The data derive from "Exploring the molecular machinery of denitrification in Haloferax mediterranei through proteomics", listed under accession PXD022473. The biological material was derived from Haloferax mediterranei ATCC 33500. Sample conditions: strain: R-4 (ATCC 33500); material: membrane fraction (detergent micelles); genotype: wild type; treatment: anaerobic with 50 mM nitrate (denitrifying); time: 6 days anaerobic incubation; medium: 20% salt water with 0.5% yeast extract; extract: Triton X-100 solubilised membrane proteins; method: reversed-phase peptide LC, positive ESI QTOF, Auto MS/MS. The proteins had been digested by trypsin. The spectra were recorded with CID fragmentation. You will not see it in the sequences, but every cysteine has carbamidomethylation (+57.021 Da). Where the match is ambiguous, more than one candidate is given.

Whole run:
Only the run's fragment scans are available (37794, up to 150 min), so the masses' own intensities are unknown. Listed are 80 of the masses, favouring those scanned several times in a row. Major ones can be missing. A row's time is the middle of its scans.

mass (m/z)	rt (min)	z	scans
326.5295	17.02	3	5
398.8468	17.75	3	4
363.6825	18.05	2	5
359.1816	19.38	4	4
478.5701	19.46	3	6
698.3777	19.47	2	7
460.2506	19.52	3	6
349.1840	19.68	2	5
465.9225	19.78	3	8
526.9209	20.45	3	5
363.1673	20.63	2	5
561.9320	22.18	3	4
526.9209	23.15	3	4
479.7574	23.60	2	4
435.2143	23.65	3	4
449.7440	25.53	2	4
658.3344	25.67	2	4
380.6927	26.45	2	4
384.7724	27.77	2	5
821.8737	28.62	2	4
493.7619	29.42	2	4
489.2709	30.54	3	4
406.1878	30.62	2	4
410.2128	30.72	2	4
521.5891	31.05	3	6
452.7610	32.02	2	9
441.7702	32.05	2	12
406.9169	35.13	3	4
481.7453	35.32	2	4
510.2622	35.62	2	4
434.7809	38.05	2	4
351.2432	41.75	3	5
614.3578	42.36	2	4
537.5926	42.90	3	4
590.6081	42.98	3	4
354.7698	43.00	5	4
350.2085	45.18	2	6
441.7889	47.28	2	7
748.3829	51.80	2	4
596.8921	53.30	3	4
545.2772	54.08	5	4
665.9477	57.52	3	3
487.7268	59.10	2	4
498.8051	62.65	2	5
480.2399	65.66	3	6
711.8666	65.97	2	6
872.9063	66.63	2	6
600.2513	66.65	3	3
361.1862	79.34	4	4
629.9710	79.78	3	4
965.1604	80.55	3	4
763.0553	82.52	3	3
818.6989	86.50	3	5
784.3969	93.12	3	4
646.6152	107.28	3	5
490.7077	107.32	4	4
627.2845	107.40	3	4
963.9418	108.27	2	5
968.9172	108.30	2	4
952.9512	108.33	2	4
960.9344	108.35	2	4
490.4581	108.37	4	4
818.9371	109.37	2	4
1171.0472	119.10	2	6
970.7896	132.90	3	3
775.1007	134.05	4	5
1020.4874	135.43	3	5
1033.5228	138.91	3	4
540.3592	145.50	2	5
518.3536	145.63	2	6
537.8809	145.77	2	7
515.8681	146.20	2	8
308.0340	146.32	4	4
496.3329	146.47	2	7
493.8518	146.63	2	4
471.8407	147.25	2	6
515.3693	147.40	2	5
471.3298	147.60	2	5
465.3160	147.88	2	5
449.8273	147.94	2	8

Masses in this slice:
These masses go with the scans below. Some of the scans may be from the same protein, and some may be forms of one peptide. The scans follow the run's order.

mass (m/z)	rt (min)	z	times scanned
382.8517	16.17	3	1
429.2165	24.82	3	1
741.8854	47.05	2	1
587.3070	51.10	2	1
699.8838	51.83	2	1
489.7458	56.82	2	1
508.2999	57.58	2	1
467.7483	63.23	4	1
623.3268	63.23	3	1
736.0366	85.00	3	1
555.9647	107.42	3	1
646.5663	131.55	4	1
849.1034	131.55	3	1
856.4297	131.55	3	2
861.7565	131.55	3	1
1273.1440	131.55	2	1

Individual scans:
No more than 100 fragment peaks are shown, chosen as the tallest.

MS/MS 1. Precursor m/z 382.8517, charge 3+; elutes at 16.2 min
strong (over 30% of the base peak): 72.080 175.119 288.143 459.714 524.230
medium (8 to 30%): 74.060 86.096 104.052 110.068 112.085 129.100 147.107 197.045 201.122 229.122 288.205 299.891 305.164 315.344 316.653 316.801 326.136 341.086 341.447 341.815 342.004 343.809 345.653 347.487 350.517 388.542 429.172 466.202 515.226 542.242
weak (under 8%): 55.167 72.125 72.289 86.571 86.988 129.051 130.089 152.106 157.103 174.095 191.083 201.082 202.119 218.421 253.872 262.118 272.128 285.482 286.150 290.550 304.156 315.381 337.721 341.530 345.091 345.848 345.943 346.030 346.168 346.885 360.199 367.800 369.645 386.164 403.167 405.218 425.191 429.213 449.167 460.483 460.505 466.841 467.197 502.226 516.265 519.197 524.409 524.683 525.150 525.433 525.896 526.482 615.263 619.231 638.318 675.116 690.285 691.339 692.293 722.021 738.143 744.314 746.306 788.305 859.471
Fragment annotation:
imm V	72.080
imm L/I	86.096
imm R-NH3	112.085
y1	175.119
a2	201.122
b2	229.122
y2-H2O	286.150
y4++	288.143
y2	304.156
y5++	345.653
y6++	403.167
y7++	459.714
y8-H2O++	515.226
y8++	524.230
y6-NH3	788.305
Suggested sequence: VELDDRDER
ID confidence: fairly confident
Competing matches: none
Protein: Proline--tRNA ligase (proS, I3R2V6)

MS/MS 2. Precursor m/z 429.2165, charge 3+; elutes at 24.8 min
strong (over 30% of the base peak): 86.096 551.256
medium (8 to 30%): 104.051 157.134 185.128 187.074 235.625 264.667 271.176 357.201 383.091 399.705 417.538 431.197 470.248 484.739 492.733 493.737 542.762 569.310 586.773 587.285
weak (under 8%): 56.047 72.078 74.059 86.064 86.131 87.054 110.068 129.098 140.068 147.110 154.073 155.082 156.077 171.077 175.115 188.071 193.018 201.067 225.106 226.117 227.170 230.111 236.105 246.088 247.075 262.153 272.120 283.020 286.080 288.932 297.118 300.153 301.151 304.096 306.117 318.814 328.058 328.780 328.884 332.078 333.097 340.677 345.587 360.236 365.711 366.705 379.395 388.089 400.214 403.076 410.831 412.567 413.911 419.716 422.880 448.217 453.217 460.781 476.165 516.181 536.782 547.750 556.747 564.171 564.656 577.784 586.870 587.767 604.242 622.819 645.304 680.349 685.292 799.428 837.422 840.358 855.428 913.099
Fragment annotation:
imm V	72.078
imm T	74.059
imm L/I	86.096
imm M	104.051
imm H	110.068
a2	157.134
y1	175.115
b2	185.128
int. TQ	230.111
y4++	235.625
int. DM	247.075
y2	262.153
b3	300.153
int. DMG	304.096
y6-NH3++	340.677
y7++	399.705
y8-NH3++	419.716
b4	431.197
y4-NH3	453.217
y4	470.248
y9-H2O++	484.739
y9++	493.737
b11-NH3++	547.750
y10++	551.256
y5	569.310
y11++	586.773
y6-NH3	680.349
y8-H2O	837.422
y8	855.428
Suggested sequence: IADMGTQVHASR
ID confidence: confident
Competing matches: none
Protein: Acyl-CoA dehydrogenase (caiA, I3R844)

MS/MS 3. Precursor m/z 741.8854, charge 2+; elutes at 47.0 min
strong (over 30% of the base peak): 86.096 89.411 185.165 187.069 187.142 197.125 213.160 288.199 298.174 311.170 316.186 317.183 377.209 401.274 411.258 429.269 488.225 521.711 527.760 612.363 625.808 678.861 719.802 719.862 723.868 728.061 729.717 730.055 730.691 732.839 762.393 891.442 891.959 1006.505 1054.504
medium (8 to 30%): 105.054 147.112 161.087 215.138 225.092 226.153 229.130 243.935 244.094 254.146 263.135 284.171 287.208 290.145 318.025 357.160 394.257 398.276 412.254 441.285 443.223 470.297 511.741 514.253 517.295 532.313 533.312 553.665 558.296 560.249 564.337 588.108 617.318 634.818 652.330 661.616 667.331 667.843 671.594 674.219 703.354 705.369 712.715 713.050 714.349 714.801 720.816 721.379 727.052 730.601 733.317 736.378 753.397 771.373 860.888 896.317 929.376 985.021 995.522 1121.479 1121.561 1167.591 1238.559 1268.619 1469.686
Fragment annotation:
imm L/I	86.096
y1	147.112
a2	187.142
b2-H2O	197.125
b2	215.138
b3-H2O	298.174
b3	316.186
a4	401.274
b4-H2O	411.258
b4	429.269
y4	517.295
y9++	527.760
y11-H2O++	625.808
y11++	634.818
b6-H2O	703.354
y6	705.369
b6	721.379
y7	762.393
y8	891.442
y9	1054.504
y10	1167.591
y11	1268.619
Suggested sequence: ITTIYEGTSEIQK
ID confidence: confident
Competing matches: none
Protein: Acyl-CoA dehydrogenase (caiA, I3R844)

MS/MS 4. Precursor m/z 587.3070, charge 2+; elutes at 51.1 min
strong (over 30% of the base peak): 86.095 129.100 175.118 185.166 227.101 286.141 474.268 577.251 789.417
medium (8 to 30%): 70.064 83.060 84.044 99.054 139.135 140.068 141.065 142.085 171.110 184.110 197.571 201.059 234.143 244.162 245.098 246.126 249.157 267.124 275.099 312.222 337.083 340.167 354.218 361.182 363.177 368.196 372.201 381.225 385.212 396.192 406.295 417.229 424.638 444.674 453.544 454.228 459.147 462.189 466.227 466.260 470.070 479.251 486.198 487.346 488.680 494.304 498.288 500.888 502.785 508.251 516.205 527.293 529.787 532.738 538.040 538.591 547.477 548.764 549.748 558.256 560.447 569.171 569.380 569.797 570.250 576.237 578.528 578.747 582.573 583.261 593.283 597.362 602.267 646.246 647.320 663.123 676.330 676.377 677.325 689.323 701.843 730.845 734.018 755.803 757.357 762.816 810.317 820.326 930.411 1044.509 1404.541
Fragment annotation:
imm E-H2O	84.044
imm L/I	86.095
y1	175.118
b3	286.141
y3	361.182
b4	385.212
b5	498.288
y5	577.251
b6	597.362
y6	676.330
y7	789.417
Suggested sequence: GDLVLVTDEGR
ID confidence: confident
Competing matches: none
Protein: Peptidase (sec11, I3R7T9)

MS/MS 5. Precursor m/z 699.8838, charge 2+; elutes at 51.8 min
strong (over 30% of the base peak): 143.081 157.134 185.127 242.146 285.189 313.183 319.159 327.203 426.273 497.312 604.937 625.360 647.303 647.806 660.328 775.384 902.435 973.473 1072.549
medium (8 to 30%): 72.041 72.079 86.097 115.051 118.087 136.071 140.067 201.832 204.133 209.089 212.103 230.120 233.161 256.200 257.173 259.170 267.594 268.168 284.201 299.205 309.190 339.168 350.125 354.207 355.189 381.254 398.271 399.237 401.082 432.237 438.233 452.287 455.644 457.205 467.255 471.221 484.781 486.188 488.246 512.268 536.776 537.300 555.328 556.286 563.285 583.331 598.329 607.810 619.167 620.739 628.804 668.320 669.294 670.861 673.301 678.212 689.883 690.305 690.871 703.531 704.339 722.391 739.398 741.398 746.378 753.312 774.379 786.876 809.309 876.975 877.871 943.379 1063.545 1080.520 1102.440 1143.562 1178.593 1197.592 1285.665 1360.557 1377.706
Fragment annotation:
imm V	72.079
imm L/I	86.097
a2	157.134
b2	185.127
y2	204.133
int. AAV	242.146
a4	299.205
b4-H2O	309.190
int. AAAV	313.183
y3	319.159
b4	327.203
a5	398.271
b5	426.273
y4	432.237
int. PMLD	457.205
b6	497.312
y10++	536.776
y5	563.285
y12++	607.810
b7	625.360
y6	660.328
prec-H2O++	690.871
b8-NH3	722.391
b8	739.398
y7	774.379
y8	902.435
y9	973.473
b11-NH3	1063.545
y10	1072.549
y11	1143.562
b12-NH3	1178.593
y12-NH3	1197.592
y13	1285.665
Suggested sequence: IAAAVAQNPMLDGK
ID confidence: fairly confident
Competing matches: none
Protein: Hydrolase (HFX_2561, I3R7N2)

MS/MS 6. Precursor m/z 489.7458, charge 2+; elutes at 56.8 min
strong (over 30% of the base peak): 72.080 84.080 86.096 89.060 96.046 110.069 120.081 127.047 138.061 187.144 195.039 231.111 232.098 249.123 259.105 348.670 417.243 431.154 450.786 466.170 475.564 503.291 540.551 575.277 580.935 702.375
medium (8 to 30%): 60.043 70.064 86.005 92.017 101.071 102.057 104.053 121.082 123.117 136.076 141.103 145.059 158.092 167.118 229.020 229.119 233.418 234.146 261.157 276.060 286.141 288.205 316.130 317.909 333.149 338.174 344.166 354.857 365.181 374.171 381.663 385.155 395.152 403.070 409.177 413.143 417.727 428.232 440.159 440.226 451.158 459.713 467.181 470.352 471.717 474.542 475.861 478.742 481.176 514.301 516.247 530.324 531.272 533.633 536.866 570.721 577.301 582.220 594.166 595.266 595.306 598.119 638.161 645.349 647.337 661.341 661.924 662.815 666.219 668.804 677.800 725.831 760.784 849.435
Fragment annotation:
imm L/I	86.096
a1	102.057
imm F	120.081
y1-NH3	158.092
a2	249.123
b2-H2O	259.105
y2	288.205
b3-H2O	316.130
y3	417.243
b4-H2O	431.154
y4	530.324
y5	645.349
y6	702.375
y7	849.435
Suggested sequence: EFGDIELR
ID confidence: confident
Competing matches: none
Protein: tRNA-splicing ligase RtcB (rtcB, I3R841)

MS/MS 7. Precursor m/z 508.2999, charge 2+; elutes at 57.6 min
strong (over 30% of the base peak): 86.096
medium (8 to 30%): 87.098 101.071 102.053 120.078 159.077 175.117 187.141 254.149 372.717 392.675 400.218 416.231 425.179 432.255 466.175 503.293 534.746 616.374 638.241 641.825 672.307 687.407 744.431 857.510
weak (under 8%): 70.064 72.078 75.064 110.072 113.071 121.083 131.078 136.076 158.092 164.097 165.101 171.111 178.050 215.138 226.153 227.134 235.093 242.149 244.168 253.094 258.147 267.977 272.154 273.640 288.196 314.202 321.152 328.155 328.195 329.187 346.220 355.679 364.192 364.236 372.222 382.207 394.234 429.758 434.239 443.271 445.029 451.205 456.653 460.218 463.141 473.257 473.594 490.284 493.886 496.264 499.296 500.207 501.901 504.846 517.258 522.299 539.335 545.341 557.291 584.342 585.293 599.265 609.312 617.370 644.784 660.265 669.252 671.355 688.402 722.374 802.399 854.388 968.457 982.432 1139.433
Fragment annotation:
imm L/I	86.096
imm L/I isotope	87.098
y1-NH3	158.092
b2	159.077
y1	175.117
int. LGA	242.149
a3	244.168
b3-H2O	254.149
y3-NH3	328.195
b4	329.187
a5	372.222
y8++	372.717
b5-H2O	382.207
b5	400.218
y4	432.255
prec-H2O++	499.296
y5	503.293
b7	584.342
y6	616.374
y7	687.407
y8	744.431
y9	857.510
Suggested sequence: GTLGALASGLR
ID confidence: confident
Competing matches: none
Protein: Hydrolase (HFX_2561, I3R7N2)

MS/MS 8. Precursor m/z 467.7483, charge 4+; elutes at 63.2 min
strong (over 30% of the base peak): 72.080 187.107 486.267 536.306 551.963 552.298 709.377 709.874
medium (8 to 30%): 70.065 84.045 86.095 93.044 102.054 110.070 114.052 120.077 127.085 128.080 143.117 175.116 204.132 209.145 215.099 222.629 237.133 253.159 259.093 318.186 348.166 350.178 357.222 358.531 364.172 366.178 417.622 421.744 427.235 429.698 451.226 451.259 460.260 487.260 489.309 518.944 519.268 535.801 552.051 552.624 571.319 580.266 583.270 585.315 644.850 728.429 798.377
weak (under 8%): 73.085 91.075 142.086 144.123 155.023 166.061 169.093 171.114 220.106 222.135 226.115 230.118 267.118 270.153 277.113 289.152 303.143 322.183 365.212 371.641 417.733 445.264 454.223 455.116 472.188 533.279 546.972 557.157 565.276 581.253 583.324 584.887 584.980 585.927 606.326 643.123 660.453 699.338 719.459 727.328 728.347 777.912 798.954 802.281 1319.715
Fragment annotation:
imm P	70.065
imm V	72.080
imm E-H2O	84.045
imm L/I	86.095
imm E	102.054
imm H	110.070
imm F	120.077
y1	175.116
a2	187.107
b2	215.099
y4++	222.629
b4++	226.115
int. VH	237.133
int. EE	259.093
int. VHE-H2O	348.166
y6++	357.222
b6++	364.172
int. VHE	366.178
y7++	421.744
y4-NH3	427.235
b4	451.226
y8++	486.267
y13+++	518.944
y9++	535.801
y14+++	551.963
y14+++ isotope	552.298
b15+++	565.276
y10++	571.319
b5	580.266
y5-NH3	583.324
y15+++	584.980
y15+++ isotope	585.315
y11++	644.850
a6	699.338
y12++	709.377
y12++ isotope	709.874
b6	727.328
y13++	777.912
b7	798.377
Suggested sequence: DVVHEFAVEEIRPTAR
ID confidence: confident
Competing matches: none
Protein: Acyl-CoA dehydrogenase (caiA, I3R844)

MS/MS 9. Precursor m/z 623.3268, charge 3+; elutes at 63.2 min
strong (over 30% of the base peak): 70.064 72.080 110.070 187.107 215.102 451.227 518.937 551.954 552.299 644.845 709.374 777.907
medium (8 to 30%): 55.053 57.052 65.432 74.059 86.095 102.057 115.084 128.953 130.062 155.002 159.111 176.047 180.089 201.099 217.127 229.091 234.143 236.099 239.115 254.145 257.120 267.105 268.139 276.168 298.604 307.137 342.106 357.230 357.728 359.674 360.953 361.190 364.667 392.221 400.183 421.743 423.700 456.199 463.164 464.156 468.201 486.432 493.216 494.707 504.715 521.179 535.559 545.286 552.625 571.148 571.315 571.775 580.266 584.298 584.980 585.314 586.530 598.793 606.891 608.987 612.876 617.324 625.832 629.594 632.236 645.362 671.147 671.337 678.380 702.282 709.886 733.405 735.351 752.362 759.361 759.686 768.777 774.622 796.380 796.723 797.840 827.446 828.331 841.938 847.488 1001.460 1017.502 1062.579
The same neutral mass as scan 8, at another charge and at about the same time. The peaks in common include that scan's y6++, y7++, y10++, y11++, y12++, y13++, y13+++ and y15+++.
Fragment annotation:
imm P	70.064
imm V	72.080
imm T	74.059
imm L/I	86.095
imm H	110.070
a2	187.107
b2	215.102
y6++	357.230
y7++	421.743
b4	451.227
y13+++	518.937
y10++	571.315
b5	580.266
y15+++	584.980
y15+++ isotope	585.314
prec-H2O+++	617.324
y11++	644.845
y12++	709.374
y13++	777.907
y14++	827.446
Suggested sequence: DVVHEFAVEEIRPTAR
ID confidence: fairly confident
Competing matches: none
Protein: Acyl-CoA dehydrogenase (caiA, I3R844)

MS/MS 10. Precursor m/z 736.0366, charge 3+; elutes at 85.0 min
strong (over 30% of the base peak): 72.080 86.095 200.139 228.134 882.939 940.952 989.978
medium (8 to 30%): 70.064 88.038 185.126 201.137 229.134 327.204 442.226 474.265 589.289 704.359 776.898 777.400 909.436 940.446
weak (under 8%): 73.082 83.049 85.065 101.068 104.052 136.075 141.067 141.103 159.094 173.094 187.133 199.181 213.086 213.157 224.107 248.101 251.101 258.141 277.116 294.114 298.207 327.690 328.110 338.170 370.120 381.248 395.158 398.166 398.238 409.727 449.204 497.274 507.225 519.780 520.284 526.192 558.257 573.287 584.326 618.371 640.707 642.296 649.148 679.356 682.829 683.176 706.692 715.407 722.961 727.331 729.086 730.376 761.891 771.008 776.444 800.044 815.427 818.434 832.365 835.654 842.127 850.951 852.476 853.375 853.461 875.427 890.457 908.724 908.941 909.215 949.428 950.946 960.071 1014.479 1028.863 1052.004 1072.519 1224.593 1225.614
Fragment annotation:
imm P	70.064
imm V	72.080
imm V isotope	73.082
imm L/I	86.095
imm D	88.038
imm W	159.094
int. IA	185.126
a2	200.139
int. DP	213.086
int. LV	213.157
b2	228.134
b3	327.204
int. DPD	328.110
b4	442.226
y4	474.265
y9++	519.780
y7	715.407
y14++	776.898
y14++ isotope	777.400
y8	852.476
y16++	882.939
y17++	940.446
y17++ isotope	940.952
b18-H2O++	950.946
y18++	989.978
y11	1224.593
Suggested sequence: NLVDPDSQIADWHAAVEGLR
ID confidence: fairly confident
Competing matches: none
Protein: Hydrolase (HFX_2561, I3R7N2)

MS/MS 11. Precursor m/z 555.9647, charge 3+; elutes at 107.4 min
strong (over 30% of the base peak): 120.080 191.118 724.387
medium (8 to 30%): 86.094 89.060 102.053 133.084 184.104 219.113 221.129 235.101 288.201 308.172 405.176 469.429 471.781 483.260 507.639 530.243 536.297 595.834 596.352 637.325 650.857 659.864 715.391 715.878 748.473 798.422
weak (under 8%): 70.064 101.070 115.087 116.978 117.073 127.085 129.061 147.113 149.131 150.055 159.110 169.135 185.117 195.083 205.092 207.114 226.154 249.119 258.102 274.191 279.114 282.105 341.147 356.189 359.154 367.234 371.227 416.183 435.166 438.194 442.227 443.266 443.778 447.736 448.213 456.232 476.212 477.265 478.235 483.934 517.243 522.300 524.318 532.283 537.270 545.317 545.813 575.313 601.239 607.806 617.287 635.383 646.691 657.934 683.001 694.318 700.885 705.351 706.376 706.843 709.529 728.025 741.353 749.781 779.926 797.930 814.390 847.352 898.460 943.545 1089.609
Fragment annotation:
imm L/I	86.094
imm Q	101.070
imm E	102.053
imm F	120.080
a2	191.118
b2	219.113
y2	288.201
int. GHL	308.172
int. EQT-H2O	341.147
int. EQT	359.154
int. FEQ	405.176
y7++	443.266
y8++	471.781
b4	476.212
y12+++	483.260
y4	522.300
y13+++	532.283
y9++	545.317
y10++	595.834
y5	635.383
y11-H2O++	650.857
y11++	659.864
y12-H2O++	715.391
y12-NH3++	715.878
y12++	724.387
y6	748.473
y13++	797.930
y9	1089.609
Suggested sequence: AFEQTFGHLLSFLR
ID confidence: confident
Competing matches: none
Protein: Hydrolase (HFX_2561, I3R7N2)

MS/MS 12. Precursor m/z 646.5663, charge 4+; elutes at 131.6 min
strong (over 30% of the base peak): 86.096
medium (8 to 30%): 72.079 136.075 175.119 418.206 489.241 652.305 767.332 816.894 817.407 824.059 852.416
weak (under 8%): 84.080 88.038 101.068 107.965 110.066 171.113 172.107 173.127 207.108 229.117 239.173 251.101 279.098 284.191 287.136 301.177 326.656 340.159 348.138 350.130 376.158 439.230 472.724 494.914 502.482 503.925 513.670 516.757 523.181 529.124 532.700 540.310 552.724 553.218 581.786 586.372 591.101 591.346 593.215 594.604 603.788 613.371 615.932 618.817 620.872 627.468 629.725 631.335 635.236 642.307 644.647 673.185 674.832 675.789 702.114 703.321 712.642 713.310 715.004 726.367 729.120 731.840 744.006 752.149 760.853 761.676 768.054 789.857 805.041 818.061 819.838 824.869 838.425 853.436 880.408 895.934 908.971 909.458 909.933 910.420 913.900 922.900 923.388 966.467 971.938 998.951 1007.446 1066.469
Fragment annotation:
imm V	72.079
imm L/I	86.096
imm Y	136.075
b2	171.113
y1	175.119
int. ID	229.117
int. DY-CO	251.101
int. DY	279.098
b3	284.191
y2-NH3	287.136
y5++	326.656
y3	418.206
y4	489.241
prec-NH3++++	642.307
y5	652.305
y6	767.332
y7	880.408
y17-NH3++	913.900
y18++	971.938
y19-NH3++	998.951
y19++	1007.446
y9	1066.469
Suggested sequence: IGIASQAVGLAQAALDDAIDYANER plus a calcium ion in place of two protons (+37.947 Da), site not determined
ID confidence: tentative
Competing matches: none
Protein: Acyl-CoA dehydrogenase (caiA, I3R844), if the peptide is right

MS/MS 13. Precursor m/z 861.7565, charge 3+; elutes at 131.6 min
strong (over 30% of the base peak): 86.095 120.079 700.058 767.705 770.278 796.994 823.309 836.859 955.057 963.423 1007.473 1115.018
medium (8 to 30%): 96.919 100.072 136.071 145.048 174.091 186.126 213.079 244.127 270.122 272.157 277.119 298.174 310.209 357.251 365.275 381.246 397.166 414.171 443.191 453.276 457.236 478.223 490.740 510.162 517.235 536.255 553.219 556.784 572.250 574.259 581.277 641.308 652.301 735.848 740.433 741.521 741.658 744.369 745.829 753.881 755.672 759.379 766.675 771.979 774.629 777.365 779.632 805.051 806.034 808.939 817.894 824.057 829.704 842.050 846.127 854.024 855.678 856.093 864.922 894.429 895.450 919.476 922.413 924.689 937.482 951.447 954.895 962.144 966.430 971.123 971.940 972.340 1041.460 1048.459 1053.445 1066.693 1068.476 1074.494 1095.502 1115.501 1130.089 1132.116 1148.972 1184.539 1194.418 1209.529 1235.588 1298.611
Fragment annotation:
imm L/I	86.095
y5	652.301
b8	740.433
y23+++	805.051
y24+++	824.057
prec-NH3+++	856.093
y17++	922.413
y8	951.447
y18-NH3++	963.423
y18++	971.940
y19++	1007.473
y9-H2O	1048.459
y21++	1115.018
y24++	1235.588
Suggested sequence: IGIASQAVGLAQAALDDAIDYANER plus a potassium ion in place of a proton (+37.956 Da), site not determined
ID confidence: doubtful
Competing matches: none
Protein: Acyl-CoA dehydrogenase (caiA, I3R844), if the peptide is right

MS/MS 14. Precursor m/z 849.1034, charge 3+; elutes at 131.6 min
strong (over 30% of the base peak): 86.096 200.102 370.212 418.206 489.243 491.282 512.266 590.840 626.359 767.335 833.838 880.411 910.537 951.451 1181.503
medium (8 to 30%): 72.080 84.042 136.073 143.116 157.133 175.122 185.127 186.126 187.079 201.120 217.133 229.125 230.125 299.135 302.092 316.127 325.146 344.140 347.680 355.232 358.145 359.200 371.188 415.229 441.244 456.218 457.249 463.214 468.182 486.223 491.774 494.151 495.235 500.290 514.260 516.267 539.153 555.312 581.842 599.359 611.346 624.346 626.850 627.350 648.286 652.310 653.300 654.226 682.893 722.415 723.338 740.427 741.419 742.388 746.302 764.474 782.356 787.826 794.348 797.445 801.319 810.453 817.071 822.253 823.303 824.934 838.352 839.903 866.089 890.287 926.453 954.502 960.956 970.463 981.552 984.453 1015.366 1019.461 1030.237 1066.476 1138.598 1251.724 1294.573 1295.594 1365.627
Fragment annotation:
imm V	72.080
imm L/I	86.096
imm Y	136.073
a2	143.116
y1	175.122
b4	355.232
y3	418.206
y4	489.243
b7-NH3	624.346
y5	652.310
b8-H2O	722.415
b8	740.427
y6	767.335
b9	797.445
y7	880.411
b10	910.537
y8	951.451
y9	1066.476
y10	1181.503
b14	1251.724
y11	1294.573
y12	1365.627
Suggested sequence: IGIASQAVGLAQAALDDAIDYANER
ID confidence: confident
Competing matches: none
Protein: Acyl-CoA dehydrogenase (caiA, I3R844)

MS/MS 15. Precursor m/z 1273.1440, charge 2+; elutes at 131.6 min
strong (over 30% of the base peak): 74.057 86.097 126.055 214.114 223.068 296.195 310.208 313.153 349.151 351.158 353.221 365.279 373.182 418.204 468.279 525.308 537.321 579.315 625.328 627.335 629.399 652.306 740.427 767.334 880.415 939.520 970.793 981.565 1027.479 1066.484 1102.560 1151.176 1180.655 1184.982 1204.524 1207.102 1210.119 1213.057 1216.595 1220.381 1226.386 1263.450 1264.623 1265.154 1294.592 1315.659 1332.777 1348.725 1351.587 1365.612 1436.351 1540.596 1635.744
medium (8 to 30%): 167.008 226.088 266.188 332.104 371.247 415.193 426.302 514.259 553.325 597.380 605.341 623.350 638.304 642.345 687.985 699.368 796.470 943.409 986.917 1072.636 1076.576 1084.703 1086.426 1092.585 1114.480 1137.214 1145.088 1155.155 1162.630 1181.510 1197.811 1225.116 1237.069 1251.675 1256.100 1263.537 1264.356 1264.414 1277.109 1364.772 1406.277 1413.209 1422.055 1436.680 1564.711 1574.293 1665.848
The same neutral mass as scan 14, in a different charge state and at about the same time. Recurring here: that scan's y3, y5, y6, y7, y9, y10, y11 and y12.
Fragment annotation:
imm L/I	86.097
b3-H2O	266.188
int. YAN	349.151
y3	418.204
b7-H2O	623.350
y5	652.306
b8	740.427
y6	767.334
y7	880.415
b11	981.565
y9	1066.484
b12-NH3	1092.585
b13	1180.655
y10	1181.510
y24++	1216.595
prec-NH3++	1264.623
y11	1294.592
b15	1364.772
y12	1365.612
y13	1436.680
y14	1564.711
y15	1635.744
b18	1665.848
Suggested sequence: IGIASQAVGLAQAALDDAIDYANER
ID confidence: confident
Competing matches: none
Protein: Acyl-CoA dehydrogenase (caiA, I3R844)

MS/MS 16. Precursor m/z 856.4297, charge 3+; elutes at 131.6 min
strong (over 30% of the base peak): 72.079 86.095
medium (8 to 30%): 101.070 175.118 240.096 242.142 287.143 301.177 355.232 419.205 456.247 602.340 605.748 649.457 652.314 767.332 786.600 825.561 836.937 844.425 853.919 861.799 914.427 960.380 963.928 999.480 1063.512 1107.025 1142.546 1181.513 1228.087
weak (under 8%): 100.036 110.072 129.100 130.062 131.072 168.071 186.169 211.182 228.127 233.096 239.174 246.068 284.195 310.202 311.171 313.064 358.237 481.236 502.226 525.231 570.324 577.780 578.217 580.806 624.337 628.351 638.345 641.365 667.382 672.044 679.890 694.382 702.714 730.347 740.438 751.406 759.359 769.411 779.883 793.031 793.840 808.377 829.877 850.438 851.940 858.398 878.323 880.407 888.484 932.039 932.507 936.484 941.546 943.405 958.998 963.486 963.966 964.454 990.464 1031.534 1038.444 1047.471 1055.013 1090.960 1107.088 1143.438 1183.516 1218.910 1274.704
Fragment annotation: -
Suggested sequence: none found

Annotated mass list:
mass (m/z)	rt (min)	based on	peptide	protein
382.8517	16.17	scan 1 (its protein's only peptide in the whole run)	VELDDRDER	proS (rests on one peptide)
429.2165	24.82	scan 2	IADMGTQVHASR	caiA
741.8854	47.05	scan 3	ITTIYEGTSEIQK	caiA
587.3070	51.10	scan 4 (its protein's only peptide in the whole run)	GDLVLVTDEGR	sec11 (rests on one peptide)
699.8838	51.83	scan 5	IAAAVAQNPMLDGK	Hydrolase (I3R7N2)
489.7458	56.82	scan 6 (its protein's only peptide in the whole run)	EFGDIELR	rtcB (rests on one peptide)
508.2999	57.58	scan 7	GTLGALASGLR	Hydrolase (I3R7N2)
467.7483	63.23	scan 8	DVVHEFAVEEIRPTAR	caiA
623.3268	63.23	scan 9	DVVHEFAVEEIRPTAR	caiA
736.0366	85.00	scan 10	NLVDPDSQIADWHAAVEGLR	Hydrolase (I3R7N2)
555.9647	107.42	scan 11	AFEQTFGHLLSFLR	Hydrolase (I3R7N2)
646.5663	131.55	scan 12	IGIASQAVGLAQAALDDAIDYANER, carrying a calcium ion in place of two protons (+37.947 Da) at an undetermined site (only a guess)	caiA, if the peptide is right
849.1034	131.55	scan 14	IGIASQAVGLAQAALDDAIDYANER	caiA
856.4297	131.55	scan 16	no label	-
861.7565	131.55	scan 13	IGIASQAVGLAQAALDDAIDYANER with a potassium ion in place of a proton (+37.956 Da) (unlocalised) (only a guess)	caiA, if the peptide is right
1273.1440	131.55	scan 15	IGIASQAVGLAQAALDDAIDYANER	caiA

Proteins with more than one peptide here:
- Scans 2, 3, 8, 9, 14 and 15: 4 peptides of Acyl-CoA dehydrogenase (caiA, I3R844). These scans cover residues 19-34, 246-270, 287-298 and 360-372 of its 381 residues. Scans 12 and 13 may belong here too.
- Scans 5, 7, 10 and 11: 4 peptides of Hydrolase (HFX_2561, I3R7N2). These scans cover residues 99-118, 150-163, 173-183 and 297-310 of its 313 residues.